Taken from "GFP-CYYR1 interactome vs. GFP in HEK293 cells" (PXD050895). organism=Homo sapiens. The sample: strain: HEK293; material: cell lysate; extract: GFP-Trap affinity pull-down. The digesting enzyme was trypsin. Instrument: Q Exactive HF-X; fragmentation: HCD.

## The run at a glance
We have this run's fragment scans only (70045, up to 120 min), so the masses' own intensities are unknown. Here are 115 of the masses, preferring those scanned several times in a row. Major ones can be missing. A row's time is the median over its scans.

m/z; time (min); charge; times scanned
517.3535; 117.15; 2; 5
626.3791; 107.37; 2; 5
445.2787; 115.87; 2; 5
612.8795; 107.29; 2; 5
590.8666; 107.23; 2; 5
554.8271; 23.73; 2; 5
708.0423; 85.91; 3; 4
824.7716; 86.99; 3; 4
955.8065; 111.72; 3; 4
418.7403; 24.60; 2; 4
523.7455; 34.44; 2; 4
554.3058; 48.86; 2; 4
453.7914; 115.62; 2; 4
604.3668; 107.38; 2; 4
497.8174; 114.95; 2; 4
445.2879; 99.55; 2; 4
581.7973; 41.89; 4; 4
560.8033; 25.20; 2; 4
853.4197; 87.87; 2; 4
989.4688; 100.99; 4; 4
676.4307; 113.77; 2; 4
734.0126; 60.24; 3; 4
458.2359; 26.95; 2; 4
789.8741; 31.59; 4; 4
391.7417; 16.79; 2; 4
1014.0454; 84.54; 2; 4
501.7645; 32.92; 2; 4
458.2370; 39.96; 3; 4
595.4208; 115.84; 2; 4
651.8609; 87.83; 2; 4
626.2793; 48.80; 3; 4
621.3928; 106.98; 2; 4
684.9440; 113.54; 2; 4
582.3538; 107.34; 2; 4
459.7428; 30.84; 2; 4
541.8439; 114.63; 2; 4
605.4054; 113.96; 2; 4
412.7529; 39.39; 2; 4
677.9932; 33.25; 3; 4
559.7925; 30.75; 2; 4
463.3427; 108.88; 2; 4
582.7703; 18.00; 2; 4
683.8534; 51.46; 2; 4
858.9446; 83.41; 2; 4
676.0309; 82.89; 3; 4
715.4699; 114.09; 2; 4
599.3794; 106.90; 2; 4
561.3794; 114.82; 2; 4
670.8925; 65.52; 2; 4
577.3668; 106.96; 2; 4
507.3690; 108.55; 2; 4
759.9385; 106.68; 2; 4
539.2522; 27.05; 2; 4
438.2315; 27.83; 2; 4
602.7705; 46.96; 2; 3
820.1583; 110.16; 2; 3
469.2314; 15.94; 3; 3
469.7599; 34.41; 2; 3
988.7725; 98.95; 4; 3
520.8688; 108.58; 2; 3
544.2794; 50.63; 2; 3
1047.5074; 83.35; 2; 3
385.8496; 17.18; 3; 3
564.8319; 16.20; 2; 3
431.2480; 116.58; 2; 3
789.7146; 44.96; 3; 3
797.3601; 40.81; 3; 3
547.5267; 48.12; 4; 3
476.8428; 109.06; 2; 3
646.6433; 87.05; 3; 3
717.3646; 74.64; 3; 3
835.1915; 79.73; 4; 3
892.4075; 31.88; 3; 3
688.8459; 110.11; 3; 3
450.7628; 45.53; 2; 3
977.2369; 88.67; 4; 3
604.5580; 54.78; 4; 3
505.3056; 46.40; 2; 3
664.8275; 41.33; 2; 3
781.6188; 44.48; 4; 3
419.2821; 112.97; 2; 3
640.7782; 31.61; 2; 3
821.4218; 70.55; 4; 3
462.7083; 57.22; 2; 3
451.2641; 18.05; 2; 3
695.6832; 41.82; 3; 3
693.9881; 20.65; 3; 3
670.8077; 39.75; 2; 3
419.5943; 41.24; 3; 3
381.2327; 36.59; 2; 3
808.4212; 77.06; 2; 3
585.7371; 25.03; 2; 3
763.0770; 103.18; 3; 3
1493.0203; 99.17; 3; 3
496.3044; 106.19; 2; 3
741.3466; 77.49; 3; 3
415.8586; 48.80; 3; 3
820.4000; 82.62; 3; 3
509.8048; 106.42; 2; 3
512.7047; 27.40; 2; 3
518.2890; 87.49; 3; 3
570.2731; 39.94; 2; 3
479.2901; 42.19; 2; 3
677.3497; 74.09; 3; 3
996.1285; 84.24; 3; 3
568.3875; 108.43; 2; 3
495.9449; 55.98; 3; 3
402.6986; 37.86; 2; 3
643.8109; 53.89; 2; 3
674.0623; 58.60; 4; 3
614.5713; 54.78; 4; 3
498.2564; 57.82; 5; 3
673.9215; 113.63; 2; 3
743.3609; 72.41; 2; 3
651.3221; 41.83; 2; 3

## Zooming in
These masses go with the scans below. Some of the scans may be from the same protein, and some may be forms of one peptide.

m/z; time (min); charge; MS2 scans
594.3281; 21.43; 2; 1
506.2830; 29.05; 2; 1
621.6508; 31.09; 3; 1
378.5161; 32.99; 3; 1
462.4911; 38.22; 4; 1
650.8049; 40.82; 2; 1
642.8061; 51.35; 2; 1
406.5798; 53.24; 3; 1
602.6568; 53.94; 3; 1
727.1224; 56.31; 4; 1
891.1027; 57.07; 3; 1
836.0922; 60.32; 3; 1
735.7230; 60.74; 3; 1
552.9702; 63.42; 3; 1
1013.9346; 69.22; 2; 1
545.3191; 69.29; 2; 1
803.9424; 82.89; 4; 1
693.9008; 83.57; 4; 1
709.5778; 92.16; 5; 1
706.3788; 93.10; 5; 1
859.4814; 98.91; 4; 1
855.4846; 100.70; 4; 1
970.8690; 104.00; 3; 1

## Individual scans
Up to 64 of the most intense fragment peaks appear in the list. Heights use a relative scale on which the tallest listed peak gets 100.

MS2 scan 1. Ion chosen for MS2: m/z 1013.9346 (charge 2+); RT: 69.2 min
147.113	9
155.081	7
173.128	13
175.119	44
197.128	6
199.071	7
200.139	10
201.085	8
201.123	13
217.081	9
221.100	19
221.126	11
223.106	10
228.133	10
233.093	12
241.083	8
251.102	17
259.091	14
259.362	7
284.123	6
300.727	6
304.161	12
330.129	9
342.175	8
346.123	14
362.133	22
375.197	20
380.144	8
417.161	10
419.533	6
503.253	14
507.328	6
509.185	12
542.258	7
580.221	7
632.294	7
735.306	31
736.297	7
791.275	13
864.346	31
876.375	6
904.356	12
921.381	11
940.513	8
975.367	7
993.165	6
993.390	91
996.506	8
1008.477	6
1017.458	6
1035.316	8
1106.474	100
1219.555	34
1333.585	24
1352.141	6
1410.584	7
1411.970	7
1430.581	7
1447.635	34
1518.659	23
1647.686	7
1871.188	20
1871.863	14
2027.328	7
Putative peptide: YSEEANNLIEECEQAER (confidence 0.99)
Interpreted peaks:
ion	m/z
y1	175.119
int SE-H2O	199.071
int NL-CO	200.139
int EA	201.085
int SE	217.081
a2	223.106
int NL	228.133
b2-H2O	233.093
b2	251.102
int EE	259.091
y2	304.161
int EEA	330.129
int NNL	342.175
int SEE	346.123
b3-H2O	362.133
y3	375.197
b3	380.144
int SEEA	417.161
y4	503.253
b4	509.185
b5	580.221
y5	632.294
y6	735.306
b7-NH3	791.275
y7	864.346
b8-NH3	904.356
b8	921.381
y8-H2O	975.367
y8	993.390
b9-NH3	1017.458
y9	1106.474
y10	1219.555
y11	1333.585
y12	1447.635
y13	1518.659

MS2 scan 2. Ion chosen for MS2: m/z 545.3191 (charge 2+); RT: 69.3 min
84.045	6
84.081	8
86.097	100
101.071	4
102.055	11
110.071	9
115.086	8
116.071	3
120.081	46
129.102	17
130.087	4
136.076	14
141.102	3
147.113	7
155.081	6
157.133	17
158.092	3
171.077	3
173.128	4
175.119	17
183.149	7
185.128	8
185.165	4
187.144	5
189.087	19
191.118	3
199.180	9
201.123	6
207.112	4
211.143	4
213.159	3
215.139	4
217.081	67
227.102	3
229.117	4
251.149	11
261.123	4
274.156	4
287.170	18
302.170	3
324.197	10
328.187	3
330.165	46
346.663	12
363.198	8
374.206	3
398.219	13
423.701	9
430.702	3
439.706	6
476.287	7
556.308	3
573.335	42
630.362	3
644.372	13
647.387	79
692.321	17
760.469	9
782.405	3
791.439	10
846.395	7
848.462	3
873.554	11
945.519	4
Putative peptide: SELIPYLVR (confidence 0.99)
Interpreted peaks:
ion	m/z
imm(E-H2O)	84.045
imm(L/I)	86.097
imm(E)	102.055
imm(Y)	136.076
y1-NH3	158.092
y1	175.119
int IP-CO	183.149
int LV-CO	185.165
a2	189.087
int IP	211.143
int LV	213.159
b2	217.081
int PY	261.123
a3	302.170
y5^2+	324.197
b3	330.165
int IPY	374.206
y5-NH3	630.362
y5	647.387
y6	760.469
y7	873.554

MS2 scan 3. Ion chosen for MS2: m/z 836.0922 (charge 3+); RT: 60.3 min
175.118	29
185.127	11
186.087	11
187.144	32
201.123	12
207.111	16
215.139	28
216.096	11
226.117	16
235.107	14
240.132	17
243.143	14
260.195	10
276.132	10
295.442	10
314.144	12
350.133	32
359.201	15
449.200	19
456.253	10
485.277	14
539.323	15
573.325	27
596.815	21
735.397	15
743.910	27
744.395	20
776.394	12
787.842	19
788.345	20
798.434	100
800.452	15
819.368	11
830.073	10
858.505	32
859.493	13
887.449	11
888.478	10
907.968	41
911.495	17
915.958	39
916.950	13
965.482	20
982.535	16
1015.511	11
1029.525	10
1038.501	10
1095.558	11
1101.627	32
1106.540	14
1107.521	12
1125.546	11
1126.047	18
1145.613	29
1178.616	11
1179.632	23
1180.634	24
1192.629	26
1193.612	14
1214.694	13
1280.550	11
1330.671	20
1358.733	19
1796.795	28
Putative peptide: SFDVNKPGCEVDDLKGGVAGGSILK picked at isotope +1 (confidence 0.65); or SFDVN[Deamidated]KPGCEVDDLKGGVAGGSILK (confidence 0.20)
The extra dalton could be deamidation or an isotope peak.
Interpreted peaks, taking the likeliest candidate:
ion	m/z
y3^2+	187.144
a2	207.111
b2	235.107
y2	260.195
b3	350.133
b4	449.200
parent-NH3^3+	830.073
y10	858.505
y19^2+	907.968
y13	1214.694

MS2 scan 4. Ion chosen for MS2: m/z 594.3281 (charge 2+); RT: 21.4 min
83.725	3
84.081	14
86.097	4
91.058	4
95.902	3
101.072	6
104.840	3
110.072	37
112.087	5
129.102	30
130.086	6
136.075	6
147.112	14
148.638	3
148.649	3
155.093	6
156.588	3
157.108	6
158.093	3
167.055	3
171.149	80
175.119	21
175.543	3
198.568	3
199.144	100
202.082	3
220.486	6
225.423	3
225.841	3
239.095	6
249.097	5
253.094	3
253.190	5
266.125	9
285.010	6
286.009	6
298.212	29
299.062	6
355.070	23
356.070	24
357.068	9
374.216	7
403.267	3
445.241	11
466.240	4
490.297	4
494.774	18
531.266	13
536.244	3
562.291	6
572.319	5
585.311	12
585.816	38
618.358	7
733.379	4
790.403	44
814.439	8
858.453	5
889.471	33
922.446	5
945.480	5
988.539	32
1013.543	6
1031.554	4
Putative peptide: RLGVASTEAQR (confidence 0.90)
Interpreted peaks:
ion	m/z
imm(L/I)	86.097
imm(Q)	101.072
imm(R-NH3)	112.087
y1-H2O	157.108
y1-NH3	158.093
y1	175.119
y3	374.216
parent-NH3^2+	585.816
b8	814.439
b10	1013.543
y10	1031.554

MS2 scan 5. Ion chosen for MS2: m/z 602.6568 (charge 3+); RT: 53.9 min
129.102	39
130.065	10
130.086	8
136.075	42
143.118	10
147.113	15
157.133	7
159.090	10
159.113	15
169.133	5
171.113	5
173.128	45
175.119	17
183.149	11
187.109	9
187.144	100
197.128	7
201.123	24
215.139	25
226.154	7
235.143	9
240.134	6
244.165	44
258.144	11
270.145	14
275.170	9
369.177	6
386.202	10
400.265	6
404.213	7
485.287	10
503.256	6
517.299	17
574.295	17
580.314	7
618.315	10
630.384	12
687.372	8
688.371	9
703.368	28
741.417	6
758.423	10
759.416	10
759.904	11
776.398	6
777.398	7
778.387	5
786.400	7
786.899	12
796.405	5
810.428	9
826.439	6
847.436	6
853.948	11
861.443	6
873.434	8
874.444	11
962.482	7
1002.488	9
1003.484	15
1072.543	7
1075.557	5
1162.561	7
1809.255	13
Putative peptide: VSTLGLYMEANRQVPK (confidence 0.99)
Interpreted peaks:
ion	m/z
y1-H2O	129.102
y1-NH3	130.086
imm(Y)	136.075
y1	147.113
a2	159.113
b2	187.109
y2-H2O	226.154
y2	244.165
b3-H2O	270.145
y10^2+	618.315
y12^2+	703.368
y13^2+	759.904
y14^2+	810.428
b8-H2O	847.436
y15^2+	853.948
y9	1072.543
b11-NH3	1162.561

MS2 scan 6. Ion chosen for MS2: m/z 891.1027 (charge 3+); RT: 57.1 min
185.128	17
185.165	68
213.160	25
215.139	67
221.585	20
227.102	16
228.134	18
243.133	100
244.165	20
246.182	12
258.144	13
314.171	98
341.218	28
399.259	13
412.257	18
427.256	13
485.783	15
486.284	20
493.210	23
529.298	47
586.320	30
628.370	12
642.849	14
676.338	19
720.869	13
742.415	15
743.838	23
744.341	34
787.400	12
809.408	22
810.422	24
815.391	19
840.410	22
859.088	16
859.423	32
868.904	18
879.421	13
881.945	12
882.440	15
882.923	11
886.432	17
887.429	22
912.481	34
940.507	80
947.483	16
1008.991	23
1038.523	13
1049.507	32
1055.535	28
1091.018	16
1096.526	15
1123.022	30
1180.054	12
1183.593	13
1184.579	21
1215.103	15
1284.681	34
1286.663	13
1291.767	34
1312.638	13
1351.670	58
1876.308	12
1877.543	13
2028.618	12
Putative peptide: LEALM[Oxidation]CTNPEIKQEDPTNVGPEVK (confidence 0.99)
Interpreted peaks:
ion	m/z
a2	215.139
b2	243.133
y2	246.182
b3	314.171
a4	399.259
b4	427.256
y5	529.298
y6	628.370
y13^2+	720.869
y7	742.415
y16-NH3^2+	881.945
y16-NH3^2+ isotope	882.440
y9	940.507
y17^2+	947.483
y10-NH3	1038.523
y19^2+	1049.507
y10	1055.535
y20^2+	1123.022
y11	1184.579
y22^2+	1215.103
y12	1312.638

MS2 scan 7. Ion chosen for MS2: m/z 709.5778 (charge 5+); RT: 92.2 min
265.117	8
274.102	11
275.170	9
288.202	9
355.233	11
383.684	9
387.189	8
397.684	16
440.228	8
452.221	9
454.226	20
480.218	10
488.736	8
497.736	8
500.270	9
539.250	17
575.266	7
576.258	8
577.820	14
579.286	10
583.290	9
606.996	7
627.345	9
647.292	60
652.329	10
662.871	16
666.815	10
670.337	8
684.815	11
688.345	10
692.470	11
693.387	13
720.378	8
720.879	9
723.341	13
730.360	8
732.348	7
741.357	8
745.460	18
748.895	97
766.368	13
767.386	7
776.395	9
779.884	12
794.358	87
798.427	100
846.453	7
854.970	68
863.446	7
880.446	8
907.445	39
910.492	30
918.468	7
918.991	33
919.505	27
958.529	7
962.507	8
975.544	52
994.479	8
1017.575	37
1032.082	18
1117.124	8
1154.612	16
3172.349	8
Putative peptide: M[Oxidation]RQSGAFLSTSEGLILQLVGDAVHPQFKEIQK (confidence 0.99)
Interpreted peaks:
ion	m/z
int SEG	274.102
y2	275.170
int ILQ	355.233
int SEGL	387.189
b7^2+	397.684
b8^2+	454.226
b9-H2O^2+	488.736
b9^2+	497.736
y4-NH3	500.270
b5	576.258
y9^2+	577.820
b6-CH4SO	583.290
y10^2+	627.345
b6	647.292
y11^2+	662.871
b13^2+	684.815
y12^2+	720.378
y12^2+ isotope	720.879
b7-CH4SO	730.360
b14-H2O^2+	732.348
b14^2+	741.357
y13^2+	748.895
a7	766.368
b7	794.358
y14^2+	798.427
y15-NH3^2+	846.453
y15^2+	854.970
b8	907.445
y16-NH3^2+	910.492
b17^2+	918.468
y16^2+	918.991
y17^2+	975.544
b9	994.479
y8	1017.575
y18^2+	1032.082
y20^2+	1117.124
y9	1154.612

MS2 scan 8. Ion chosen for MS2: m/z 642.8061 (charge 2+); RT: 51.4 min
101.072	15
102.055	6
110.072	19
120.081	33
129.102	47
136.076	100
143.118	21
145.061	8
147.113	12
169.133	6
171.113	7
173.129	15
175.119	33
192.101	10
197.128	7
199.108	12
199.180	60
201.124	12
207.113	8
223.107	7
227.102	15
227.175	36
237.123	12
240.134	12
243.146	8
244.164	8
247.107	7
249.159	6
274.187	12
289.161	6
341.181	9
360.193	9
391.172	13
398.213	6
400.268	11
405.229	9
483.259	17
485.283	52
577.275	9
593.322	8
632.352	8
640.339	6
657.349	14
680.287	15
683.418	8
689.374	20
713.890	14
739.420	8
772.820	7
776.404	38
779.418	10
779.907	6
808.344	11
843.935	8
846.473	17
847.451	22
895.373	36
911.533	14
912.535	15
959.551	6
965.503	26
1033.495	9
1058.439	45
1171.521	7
Putative peptide: ILYSQCGDVMR (confidence 0.99)
Interpreted peaks:
ion	m/z
imm(Q)	101.072
imm(Y)	136.076
y1	175.119
a2	199.180
b2	227.175
y3	405.229
y5	577.275
y6	680.287
y7	808.344
y8	895.373
y9	1058.439
y10	1171.521

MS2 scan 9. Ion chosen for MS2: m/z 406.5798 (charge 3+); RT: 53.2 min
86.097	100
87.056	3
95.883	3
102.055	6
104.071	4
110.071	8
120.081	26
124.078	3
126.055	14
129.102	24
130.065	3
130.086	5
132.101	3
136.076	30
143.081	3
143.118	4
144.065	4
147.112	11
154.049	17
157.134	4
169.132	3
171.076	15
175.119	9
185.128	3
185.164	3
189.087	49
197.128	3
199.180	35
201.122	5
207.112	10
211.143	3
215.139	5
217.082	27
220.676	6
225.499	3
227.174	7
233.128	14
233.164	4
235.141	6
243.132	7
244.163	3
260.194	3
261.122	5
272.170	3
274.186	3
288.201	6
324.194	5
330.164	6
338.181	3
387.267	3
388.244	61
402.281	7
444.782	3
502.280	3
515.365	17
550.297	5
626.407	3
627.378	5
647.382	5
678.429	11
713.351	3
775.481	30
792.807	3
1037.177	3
Compared with scan 2, the neutral mass is about 128.09 Da heavier. Recurring here: that scan's b2 and b3. Shifted by that mass, divided by the ion's charge: scan 2's y5 to 775.481 (y6 here), y5^2+ to 388.244 (y6^2+ here).
Putative peptide: SELIPYLVRK (confidence 0.99)
Interpreted peaks:
ion	m/z
imm(L/I)	86.097
imm(E)	102.055
y1-H2O	129.102
y1-NH3	130.086
imm(Y)	136.076
y1	147.112
a2	189.087
int LI-CO	199.180
int IP	211.143
int EL-CO	215.139
b2	217.082
int LI	227.174
int PY-CO	233.128
int EL	243.132
int PY	261.122
b3	330.164
y6^2+	388.244
y3	402.281
y7^2+	444.782
y4	515.365
y5	678.429
y6	775.481

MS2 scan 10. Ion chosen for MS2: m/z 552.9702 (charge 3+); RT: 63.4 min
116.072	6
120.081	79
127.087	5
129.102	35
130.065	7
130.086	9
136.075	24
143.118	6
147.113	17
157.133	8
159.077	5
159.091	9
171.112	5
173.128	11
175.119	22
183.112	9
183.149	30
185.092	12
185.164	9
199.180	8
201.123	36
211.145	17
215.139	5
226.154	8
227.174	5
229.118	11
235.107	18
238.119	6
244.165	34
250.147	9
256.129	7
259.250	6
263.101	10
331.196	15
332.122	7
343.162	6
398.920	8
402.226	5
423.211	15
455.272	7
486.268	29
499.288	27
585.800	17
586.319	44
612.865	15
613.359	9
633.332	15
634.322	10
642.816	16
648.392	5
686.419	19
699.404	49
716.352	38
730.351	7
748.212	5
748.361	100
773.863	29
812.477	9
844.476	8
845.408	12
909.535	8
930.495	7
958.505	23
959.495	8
Putative peptide: RTLDFDPLLSPASPK (confidence 0.99)
Interpreted peaks:
ion	m/z
imm(F)	120.081
y1-H2O	129.102
y1-NH3	130.086
y1	147.113
int AS	159.077
int LS-CO	173.128
int LS-H2O	183.112
int PL-CO	183.149
int SP	185.092
int LL-CO	199.180
int LS	201.123
int PL	211.145
int TL	215.139
y2-H2O	226.154
int LL	227.174
int LD	229.118
int DF-CO	235.107
int SPA-H2O	238.119
y2	244.165
y5^2+	250.147
int SPA	256.129
int DF	263.101
y3	331.196
int SPAS	343.162
b7^2+	423.211
y9^2+	455.272
b4	486.268
y5	499.288
y6	586.319
b5	633.332
y7	699.404
b6-H2O	730.351
b6	748.361
y8	812.477
b7	845.408
y9	909.535
b8	958.505

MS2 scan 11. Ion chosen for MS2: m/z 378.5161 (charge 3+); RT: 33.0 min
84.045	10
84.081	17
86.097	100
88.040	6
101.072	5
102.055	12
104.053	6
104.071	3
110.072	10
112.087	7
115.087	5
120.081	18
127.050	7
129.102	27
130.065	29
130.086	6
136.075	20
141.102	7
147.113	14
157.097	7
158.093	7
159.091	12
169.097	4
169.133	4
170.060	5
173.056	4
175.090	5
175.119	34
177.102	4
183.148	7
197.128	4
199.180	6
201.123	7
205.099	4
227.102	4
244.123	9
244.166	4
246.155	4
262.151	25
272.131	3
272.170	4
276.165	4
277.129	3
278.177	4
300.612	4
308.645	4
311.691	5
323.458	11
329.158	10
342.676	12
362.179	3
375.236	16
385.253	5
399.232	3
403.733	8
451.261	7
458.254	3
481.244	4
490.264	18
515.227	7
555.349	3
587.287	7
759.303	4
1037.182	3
Putative peptide: GDRWEDLSR (confidence 0.99)
Interpreted peaks:
ion	m/z
imm(E-H2O)	84.045
imm(L/I)	86.097
imm(D)	88.040
imm(E)	102.055
imm(R-NH3)	112.087
y1-NH3	158.093
imm(W)	159.091
b2	173.056
y1	175.119
y2	262.151
b3	329.158
y3	375.236
y7^2+	481.244
y4	490.264
b6	759.303

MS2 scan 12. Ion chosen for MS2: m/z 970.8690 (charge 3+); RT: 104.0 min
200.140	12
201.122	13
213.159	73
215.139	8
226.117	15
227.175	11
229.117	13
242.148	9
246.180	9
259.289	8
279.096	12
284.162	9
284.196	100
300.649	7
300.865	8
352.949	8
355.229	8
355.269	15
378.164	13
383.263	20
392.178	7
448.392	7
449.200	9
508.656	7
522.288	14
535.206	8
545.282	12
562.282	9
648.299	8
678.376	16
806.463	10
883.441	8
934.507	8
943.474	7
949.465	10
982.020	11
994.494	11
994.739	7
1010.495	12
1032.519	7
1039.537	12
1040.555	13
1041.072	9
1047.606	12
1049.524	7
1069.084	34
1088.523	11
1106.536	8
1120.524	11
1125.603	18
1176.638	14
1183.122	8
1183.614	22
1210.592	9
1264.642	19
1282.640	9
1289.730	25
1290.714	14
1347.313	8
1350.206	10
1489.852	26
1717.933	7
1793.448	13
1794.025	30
Putative peptide: VIAVYDLGGGTFDISILEIQKGVFEVK (confidence 0.99)
Interpreted peaks:
ion	m/z
int IS	201.122
b2	213.159
int IL	227.175
int DL	229.117
int IQ	242.148
y2	246.180
int YD	279.096
b3	284.196
a4	355.269
int VYD	378.164
b4	383.263
int YDL	392.178
int AVYD	449.200
y4	522.288
y6	678.376
y7	806.463
y19^2+	1040.555
y9	1047.606
y20^2+	1069.084
y21^2+	1125.603
y10	1176.638
y22^2+	1183.122
y22^2+ isotope	1183.614
y23^2+	1264.642
y11	1289.730
y13	1489.852
y15	1717.933

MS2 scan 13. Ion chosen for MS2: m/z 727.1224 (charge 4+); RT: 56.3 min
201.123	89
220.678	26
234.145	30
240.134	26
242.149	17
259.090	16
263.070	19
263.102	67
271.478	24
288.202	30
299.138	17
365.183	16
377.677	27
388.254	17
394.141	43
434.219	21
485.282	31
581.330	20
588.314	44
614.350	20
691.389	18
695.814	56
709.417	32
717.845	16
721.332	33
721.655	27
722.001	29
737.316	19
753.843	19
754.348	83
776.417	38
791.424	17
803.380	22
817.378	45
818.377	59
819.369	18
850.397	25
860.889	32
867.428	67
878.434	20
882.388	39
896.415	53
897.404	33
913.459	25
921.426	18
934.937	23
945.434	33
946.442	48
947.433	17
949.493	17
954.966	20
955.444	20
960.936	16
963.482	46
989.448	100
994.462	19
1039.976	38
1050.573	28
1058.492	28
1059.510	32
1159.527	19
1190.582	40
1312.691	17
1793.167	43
Putative peptide: NPQREEIIGNGEQQYVYLKDGDVIK (confidence 0.60)
Interpreted peaks:
ion	m/z
b6^2+	377.677
b7^2+	434.219
b6-NH3	737.316
b6	754.348
b7-NH3	850.397
b7	867.428
y17-NH3^2+	954.966
y17^2+	963.482
y9	1050.573
b11-H2O	1190.582

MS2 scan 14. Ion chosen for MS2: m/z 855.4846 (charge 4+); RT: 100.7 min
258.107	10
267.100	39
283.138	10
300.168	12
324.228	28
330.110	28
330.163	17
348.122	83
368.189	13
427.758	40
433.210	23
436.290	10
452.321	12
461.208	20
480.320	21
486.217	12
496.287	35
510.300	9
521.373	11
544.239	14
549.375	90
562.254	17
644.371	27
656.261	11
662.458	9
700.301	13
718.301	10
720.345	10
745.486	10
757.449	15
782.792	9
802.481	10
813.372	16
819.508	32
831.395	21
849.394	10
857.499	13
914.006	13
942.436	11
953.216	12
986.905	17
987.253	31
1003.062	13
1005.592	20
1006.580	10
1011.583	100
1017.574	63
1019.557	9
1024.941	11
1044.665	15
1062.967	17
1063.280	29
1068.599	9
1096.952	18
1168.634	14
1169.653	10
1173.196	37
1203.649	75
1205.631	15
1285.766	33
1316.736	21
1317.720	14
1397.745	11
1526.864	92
Putative peptide: MTDLTSSIPKPLLPVGNKPLIWYPLNLLER (confidence 0.90)
Interpreted peaks:
ion	m/z
int IW	300.168
int PLL	324.228
b3-H2O	330.110
int TDL	330.163
b3	348.122
int PVGN	368.189
y7^2+	427.758
a4	433.210
int IPKP	436.290
int KPLL	452.321
b4	461.208
int PVGNK	496.287
b5-H2O	544.239
int PKPLL	549.375
b5	562.254
y5	644.371
b7-H2O	718.301
y6	757.449
b8-H2O	831.395
b8	849.394
y22^3+	857.499
y25^3+	953.216
y26^3+	986.905
y17-NH3^2+	1003.062
y17^2+	1011.583
y8	1017.574
y28^3+	1062.967
y20^2+	1173.196
y9	1203.649
y22^2+	1285.766
y10	1316.736
b13	1397.745
y12	1526.864

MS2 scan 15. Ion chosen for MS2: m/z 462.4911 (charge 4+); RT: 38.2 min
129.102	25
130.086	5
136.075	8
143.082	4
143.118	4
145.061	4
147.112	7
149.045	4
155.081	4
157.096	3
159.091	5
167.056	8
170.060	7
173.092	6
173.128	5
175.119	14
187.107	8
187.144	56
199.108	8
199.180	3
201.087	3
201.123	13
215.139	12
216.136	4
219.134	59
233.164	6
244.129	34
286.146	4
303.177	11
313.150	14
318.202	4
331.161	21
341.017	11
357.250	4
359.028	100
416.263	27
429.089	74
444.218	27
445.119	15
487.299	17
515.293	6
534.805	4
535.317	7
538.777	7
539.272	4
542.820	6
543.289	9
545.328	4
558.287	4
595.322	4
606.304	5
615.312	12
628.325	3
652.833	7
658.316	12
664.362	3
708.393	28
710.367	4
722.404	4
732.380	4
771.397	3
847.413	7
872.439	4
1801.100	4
Putative peptide: RETGVDLTKDNMALQR (confidence 0.99)
Interpreted peaks:
ion	m/z
y1	175.119
b2	286.146
y2	303.177
y3	416.263
b4	444.218
y4	487.299
a5	515.293
y9^2+	538.777
b5	543.289
b10^2+	558.287
y10^2+	595.322
b11-H2O^2+	606.304
b11^2+	615.312
y11^2+	652.833
b6	658.316
y6	732.380
b7	771.397
y7	847.413
b8	872.439

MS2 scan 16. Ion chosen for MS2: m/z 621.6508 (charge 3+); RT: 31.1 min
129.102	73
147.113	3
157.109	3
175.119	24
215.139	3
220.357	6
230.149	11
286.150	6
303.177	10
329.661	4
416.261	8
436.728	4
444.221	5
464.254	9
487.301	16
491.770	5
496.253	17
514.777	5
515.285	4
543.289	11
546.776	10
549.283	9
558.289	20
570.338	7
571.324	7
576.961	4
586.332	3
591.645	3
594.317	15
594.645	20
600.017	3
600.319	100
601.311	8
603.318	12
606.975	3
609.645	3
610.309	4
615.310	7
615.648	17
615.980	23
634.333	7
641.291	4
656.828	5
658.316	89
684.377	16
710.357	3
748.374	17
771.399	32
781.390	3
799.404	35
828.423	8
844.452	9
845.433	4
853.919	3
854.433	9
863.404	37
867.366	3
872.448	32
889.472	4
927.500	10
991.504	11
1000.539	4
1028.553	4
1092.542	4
Compared with scan 15, the neutral mass is about 16.00 Da heavier. Shared peaks include scan 15's b7, b8, b10^2+, b11^2+, y1, y2, y3 and y4. Moved by the same mass, divided by the ion's charge: scan 15's y6 to 748.374, y7 to 863.404, y9^2+ to 546.776, y10^2+ to 603.318.
Putative peptide: RETGVDLTKDNM[Oxidation]ALQR (confidence 0.99)
Interpreted peaks:
ion	m/z
y1-H2O	157.109
y1	175.119
int LT	215.139
int TK	230.149
b2	286.150
y2	303.177
b6^2+	329.661
y3	416.261
b8^2+	436.728
b4	444.221
y8-CH4SO^2+	464.254
y4	487.301
b9-H2O^2+	491.770
y8^2+	496.253
y9-CH4SO^2+	514.777
b5	543.289
y9^2+	546.776
b10-H2O^2+	549.283
b10^2+	558.289
y5-CH4SO	570.338
y10-H2O^2+	594.317
parent-CH4SO^3+	600.319
y10^2+	603.318
b11^2+	615.310
parent-H2O^3+	615.648
parent-NH3^3+	615.980
y5	634.333
b6-NH3	641.291
b6	658.316
y6-CH4SO	684.377
y6	748.374
b7	771.399
y7-CH4SO	799.404
a8	844.452
y15^2+	853.919
b8-H2O	854.433
y7	863.404
b8	872.448
y8-CH4SO	927.500
y8	991.504
b9	1000.539
y9-CH4SO	1028.553
y9	1092.542

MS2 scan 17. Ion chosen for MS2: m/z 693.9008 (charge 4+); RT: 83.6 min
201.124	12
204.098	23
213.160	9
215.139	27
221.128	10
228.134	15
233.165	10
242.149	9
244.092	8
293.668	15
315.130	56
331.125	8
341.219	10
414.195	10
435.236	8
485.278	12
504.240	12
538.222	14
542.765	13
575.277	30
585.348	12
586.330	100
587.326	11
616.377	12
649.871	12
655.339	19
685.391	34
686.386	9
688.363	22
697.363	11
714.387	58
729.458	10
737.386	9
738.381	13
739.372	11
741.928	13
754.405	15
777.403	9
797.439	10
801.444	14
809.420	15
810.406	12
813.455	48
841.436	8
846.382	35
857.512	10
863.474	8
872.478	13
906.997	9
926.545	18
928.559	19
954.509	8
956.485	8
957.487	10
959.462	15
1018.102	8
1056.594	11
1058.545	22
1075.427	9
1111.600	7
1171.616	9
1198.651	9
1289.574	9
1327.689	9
Putative peptide: no reliable match

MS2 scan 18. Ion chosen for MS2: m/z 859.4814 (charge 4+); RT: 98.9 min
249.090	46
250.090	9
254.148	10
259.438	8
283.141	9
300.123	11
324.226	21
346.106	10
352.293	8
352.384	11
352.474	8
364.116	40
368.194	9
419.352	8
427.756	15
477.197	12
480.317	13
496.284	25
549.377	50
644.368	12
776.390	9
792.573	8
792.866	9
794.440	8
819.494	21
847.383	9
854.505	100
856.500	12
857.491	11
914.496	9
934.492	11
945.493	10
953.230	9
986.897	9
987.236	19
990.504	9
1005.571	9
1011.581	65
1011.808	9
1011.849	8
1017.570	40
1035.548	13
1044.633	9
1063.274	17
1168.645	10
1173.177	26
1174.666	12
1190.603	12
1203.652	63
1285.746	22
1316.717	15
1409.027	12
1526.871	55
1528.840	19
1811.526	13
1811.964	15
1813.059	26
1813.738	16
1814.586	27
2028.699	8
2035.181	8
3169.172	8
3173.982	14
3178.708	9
Compared with scan 14, this peptide measures about 15.99 Da heavier. Recurring here: scan 14's y9, y10, y12, y17^2+, y20^2+, y22^2+, y25^3+ and y26^3+. Shifted by that mass: scan 14's b3 to 364.116, b4 to 477.197.
Putative peptide: M[Oxidation]TDLTSSIPKPLLPVGNKPLIWYPLNLLER (confidence 0.90)
Interpreted peaks:
ion	m/z
b2	249.090
int PVG	254.148
int PLL	324.226
b3-H2O	346.106
b3	364.116
int PVGN	368.194
y7^2+	427.756
b4	477.197
int PVGNK	496.284
int PKPLL	549.377
y5	644.368
b8-H2O	847.383
y7	854.505
y25^3+	953.230
y26^3+	986.897
y26^3+ isotope	987.236
y17^2+	1011.581
y8	1017.570
y20^2+	1173.177
y9	1203.652
y22^2+	1285.746
y10	1316.717
y12	1526.871

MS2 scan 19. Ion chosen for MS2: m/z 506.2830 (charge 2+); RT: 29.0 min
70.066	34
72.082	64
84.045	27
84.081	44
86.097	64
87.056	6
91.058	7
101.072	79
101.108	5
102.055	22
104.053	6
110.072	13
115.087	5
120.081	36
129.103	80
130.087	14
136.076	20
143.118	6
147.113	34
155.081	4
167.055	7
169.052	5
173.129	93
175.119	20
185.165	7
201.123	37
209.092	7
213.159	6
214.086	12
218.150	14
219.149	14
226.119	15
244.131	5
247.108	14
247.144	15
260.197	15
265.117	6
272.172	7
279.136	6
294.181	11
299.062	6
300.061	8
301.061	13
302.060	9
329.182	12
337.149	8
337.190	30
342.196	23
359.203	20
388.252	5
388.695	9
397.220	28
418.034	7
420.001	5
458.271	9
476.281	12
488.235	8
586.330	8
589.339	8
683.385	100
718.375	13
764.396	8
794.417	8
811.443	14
Putative peptide: SIQPQVSPR (confidence 0.99)
Interpreted peaks:
ion	m/z
imm(P)	70.066
imm(V)	72.082
imm(Q-NH3)	84.045
imm(L/I)	86.097
imm(Q)	101.072
a2	173.129
y1	175.119
b2	201.123
int QP	226.119
y2	272.172
b3	329.182
y6^2+	342.196
y3	359.203
y7-H2O^2+	397.220
y4	458.271
y5	586.330
y6	683.385
y7-NH3	794.417
y7	811.443

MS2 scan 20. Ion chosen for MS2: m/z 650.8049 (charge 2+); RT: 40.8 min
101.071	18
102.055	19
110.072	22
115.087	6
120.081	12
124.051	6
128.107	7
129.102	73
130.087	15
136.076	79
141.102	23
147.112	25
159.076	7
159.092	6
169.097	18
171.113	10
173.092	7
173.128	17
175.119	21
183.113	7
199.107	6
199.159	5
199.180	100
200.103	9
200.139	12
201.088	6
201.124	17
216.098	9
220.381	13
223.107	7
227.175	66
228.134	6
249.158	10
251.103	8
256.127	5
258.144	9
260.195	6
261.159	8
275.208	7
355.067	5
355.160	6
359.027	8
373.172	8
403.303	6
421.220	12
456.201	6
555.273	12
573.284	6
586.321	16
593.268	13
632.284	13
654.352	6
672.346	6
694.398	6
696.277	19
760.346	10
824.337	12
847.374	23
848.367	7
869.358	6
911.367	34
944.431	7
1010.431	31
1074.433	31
Relative to scan 8, the neutral mass is about 16.00 Da heavier. Shared peaks include that scan's b2 and y1. Shifted by that mass: that scan's y3 to 421.220, y5 to 593.268, y6 to 696.277, y7 to 824.337, y8 to 911.367.
Putative peptide: ILYSQCGDVM[Oxidation]R (confidence 0.99)
Interpreted peaks:
ion	m/z
imm(Q)	101.071
imm(Y)	136.076
y1	175.119
a2	199.180
b2	227.175
y3	421.220
y5	593.268
y6-CH4SO	632.284
y6	696.277
y7	824.337
y8-CH4SO	847.374
y8	911.367
y9-CH4SO	1010.431
y9	1074.433

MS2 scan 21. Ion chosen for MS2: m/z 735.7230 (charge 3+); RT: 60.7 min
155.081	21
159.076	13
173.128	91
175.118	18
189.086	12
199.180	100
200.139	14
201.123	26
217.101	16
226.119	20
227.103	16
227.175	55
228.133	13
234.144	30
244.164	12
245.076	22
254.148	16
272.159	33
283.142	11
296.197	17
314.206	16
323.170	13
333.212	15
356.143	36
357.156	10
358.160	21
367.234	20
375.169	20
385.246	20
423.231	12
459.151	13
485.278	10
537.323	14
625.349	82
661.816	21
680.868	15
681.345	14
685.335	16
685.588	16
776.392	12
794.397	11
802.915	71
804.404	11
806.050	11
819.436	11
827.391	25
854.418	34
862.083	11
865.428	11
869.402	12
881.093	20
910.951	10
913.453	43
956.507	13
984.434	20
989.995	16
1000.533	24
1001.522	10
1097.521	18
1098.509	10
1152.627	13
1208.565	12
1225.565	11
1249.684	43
Putative peptide: LLSALCPEEPPVHSSAQIVSK (confidence 0.99)
Interpreted peaks:
ion	m/z
int SA	159.076
int LS-CO	173.128
a2	199.180
int LS	201.123
int LC	217.101
int PE	227.103
b2	227.175
y2	234.144
int LSA-H2O	254.148
int LSA	272.159
b3-H2O	296.197
b3	314.206
y3	333.212
int PEE	356.143
b4-H2O	367.234
int SALC	375.169
b4	385.246
int CPEE	459.151
y12^2+	625.349
y13-H2O^2+	680.868
y13-NH3^2+	681.345
y15-NH3^2+	794.397
y15^2+	802.915
y16^2+	854.418
y17^2+	910.951
y9	956.507
y19^2+	989.995
y11	1152.627
y12	1249.684

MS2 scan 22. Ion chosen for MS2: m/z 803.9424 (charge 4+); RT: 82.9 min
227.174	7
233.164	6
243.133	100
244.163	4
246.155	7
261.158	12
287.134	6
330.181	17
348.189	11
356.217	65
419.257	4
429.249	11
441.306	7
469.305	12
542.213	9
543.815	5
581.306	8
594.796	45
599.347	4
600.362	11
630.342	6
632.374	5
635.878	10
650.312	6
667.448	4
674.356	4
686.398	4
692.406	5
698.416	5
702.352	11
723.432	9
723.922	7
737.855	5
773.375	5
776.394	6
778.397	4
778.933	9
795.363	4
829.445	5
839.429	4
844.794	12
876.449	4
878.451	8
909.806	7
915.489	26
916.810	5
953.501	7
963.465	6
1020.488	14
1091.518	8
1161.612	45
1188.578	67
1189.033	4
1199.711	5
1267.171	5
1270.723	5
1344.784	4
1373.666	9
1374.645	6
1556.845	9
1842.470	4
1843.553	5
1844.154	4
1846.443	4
Putative peptide: LELLPDPLLRPSPLLATGQPAGSEDLTKDR (confidence 0.99)
Interpreted peaks:
ion	m/z
int LL	227.174
b2	243.133
int TGQ	287.134
b3	356.217
a4	441.306
b4	469.305
y11^2+	594.796
y5	632.374
y12-NH3^2+	650.312
int PDPLLR	692.406
y14^2+	737.855
y15^2+	773.375
y24^3+	844.794
y7	876.449
y26^3+	915.489
y8	963.465
y9	1020.488
y10	1091.518
y22^2+	1161.612
y11	1188.578
b12	1344.784
y13	1373.666

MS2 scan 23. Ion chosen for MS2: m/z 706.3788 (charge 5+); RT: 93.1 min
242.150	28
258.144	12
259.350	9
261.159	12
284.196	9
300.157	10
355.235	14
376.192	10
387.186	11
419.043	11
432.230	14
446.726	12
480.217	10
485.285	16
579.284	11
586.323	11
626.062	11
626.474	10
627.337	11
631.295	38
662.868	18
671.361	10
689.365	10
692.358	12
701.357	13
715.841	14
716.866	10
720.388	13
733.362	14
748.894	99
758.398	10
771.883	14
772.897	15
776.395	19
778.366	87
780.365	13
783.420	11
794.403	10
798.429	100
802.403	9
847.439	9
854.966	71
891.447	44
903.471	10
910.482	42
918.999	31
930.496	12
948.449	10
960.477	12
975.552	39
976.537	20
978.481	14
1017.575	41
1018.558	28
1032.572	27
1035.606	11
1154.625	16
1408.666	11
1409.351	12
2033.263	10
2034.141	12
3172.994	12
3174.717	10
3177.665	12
Compared with scan 7, the neutral mass is about 16.00 Da lighter. Recurring here: scan 7's y9, y11^2+, y12^2+, y13^2+, y14^2+, y15^2+, y16^2+ and y17^2+. Moved by the same mass, divided by the ion's charge: that scan's b6 to 631.295, b7 to 778.366, b8 to 891.447, b9 to 978.481, b14^2+ to 733.362.
Putative peptide: MRQSGAFLSTSEGLILQLVGDAVHPQFKEIQK (confidence 0.90)
Interpreted peaks:
ion	m/z
int LQ	242.150
y2-NH3	258.144
int FL	261.159
int GLI	284.196
int EGL	300.157
int ILQ	355.235
int SEGL	387.186
b6	631.295
y11^2+	662.868
y12^2+	720.388
b14^2+	733.362
y13^2+	748.894
b7	778.366
y14^2+	798.429
y15^2+	854.966
b8	891.447
b17^2+	910.482
y16^2+	918.999
b9-H2O	960.477
y17^2+	975.552
b9	978.481
y8	1017.575
y9	1154.625

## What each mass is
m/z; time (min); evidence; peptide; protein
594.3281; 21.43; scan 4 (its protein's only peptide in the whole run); RLGVASTEAQR; SPRYD4 (rests on one peptide)
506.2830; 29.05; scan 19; SIQPQVSPR; GRB10
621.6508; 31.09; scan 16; RETGVDLTKDNM[Oxidation]ALQR; HSPA9
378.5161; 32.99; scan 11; GDRWEDLSR; EIF2B3
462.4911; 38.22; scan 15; RETGVDLTKDNMALQR; HSPA9
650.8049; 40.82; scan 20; ILYSQCGDVM[Oxidation]R; MYL6 (or a close relative)
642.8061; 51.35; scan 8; ILYSQCGDVMR; MYL6 (or a close relative)
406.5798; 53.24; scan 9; SELIPYLVRK; EIF2B3
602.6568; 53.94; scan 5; VSTLGLYMEANRQVPK; EIF2B3
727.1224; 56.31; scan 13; NPQREEIIGNGEQQYVYLKDGDVIK (uncertain); LACTB2, if the peptide is right
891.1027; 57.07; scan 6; LEALM[Oxidation]CTNPEIKQEDPTNVGPEVK; FAM120B
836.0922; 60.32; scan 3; SFDVNKPGCEVDDLKGGVAGGSILK picked at isotope +1 (uncertain); EIF2S3 (or a close relative)
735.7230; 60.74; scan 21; LLSALCPEEPPVHSSAQIVSK; EIF2B3
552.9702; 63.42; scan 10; RTLDFDPLLSPASPK; AKIRIN2
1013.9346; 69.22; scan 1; YSEEANNLIEECEQAER; ERO1A
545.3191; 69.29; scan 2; SELIPYLVR; EIF2B3
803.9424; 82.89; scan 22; LELLPDPLLRPSPLLATGQPAGSEDLTKDR; NCOR2
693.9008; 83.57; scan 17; unknown; -
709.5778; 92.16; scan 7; M[Oxidation]RQSGAFLSTSEGLILQLVGDAVHPQFKEIQK; ISOC2
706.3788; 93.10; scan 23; MRQSGAFLSTSEGLILQLVGDAVHPQFKEIQK; ISOC2
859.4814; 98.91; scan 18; M[Oxidation]TDLTSSIPKPLLPVGNKPLIWYPLNLLER; EIF2B3
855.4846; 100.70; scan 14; MTDLTSSIPKPLLPVGNKPLIWYPLNLLER; EIF2B3
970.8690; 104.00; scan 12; VIAVYDLGGGTFDISILEIQKGVFEVK; HSPA9

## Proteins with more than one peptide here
- Scans 2, 5, 9, 11, 14, 18 and 21: 6 peptides of Translation initiation factor eIF2B subunit gamma (EIF2B3, Q9NR50). These scans cover residues 16-45, 226-235, 287-295 and 313-349 of its 452 residues.
- Scans 12, 15 and 16: 2 peptides of Stress-70 protein, mitochondrial (HSPA9, P38646). These scans cover residues 239-265 and 292-307 of its 679 residues.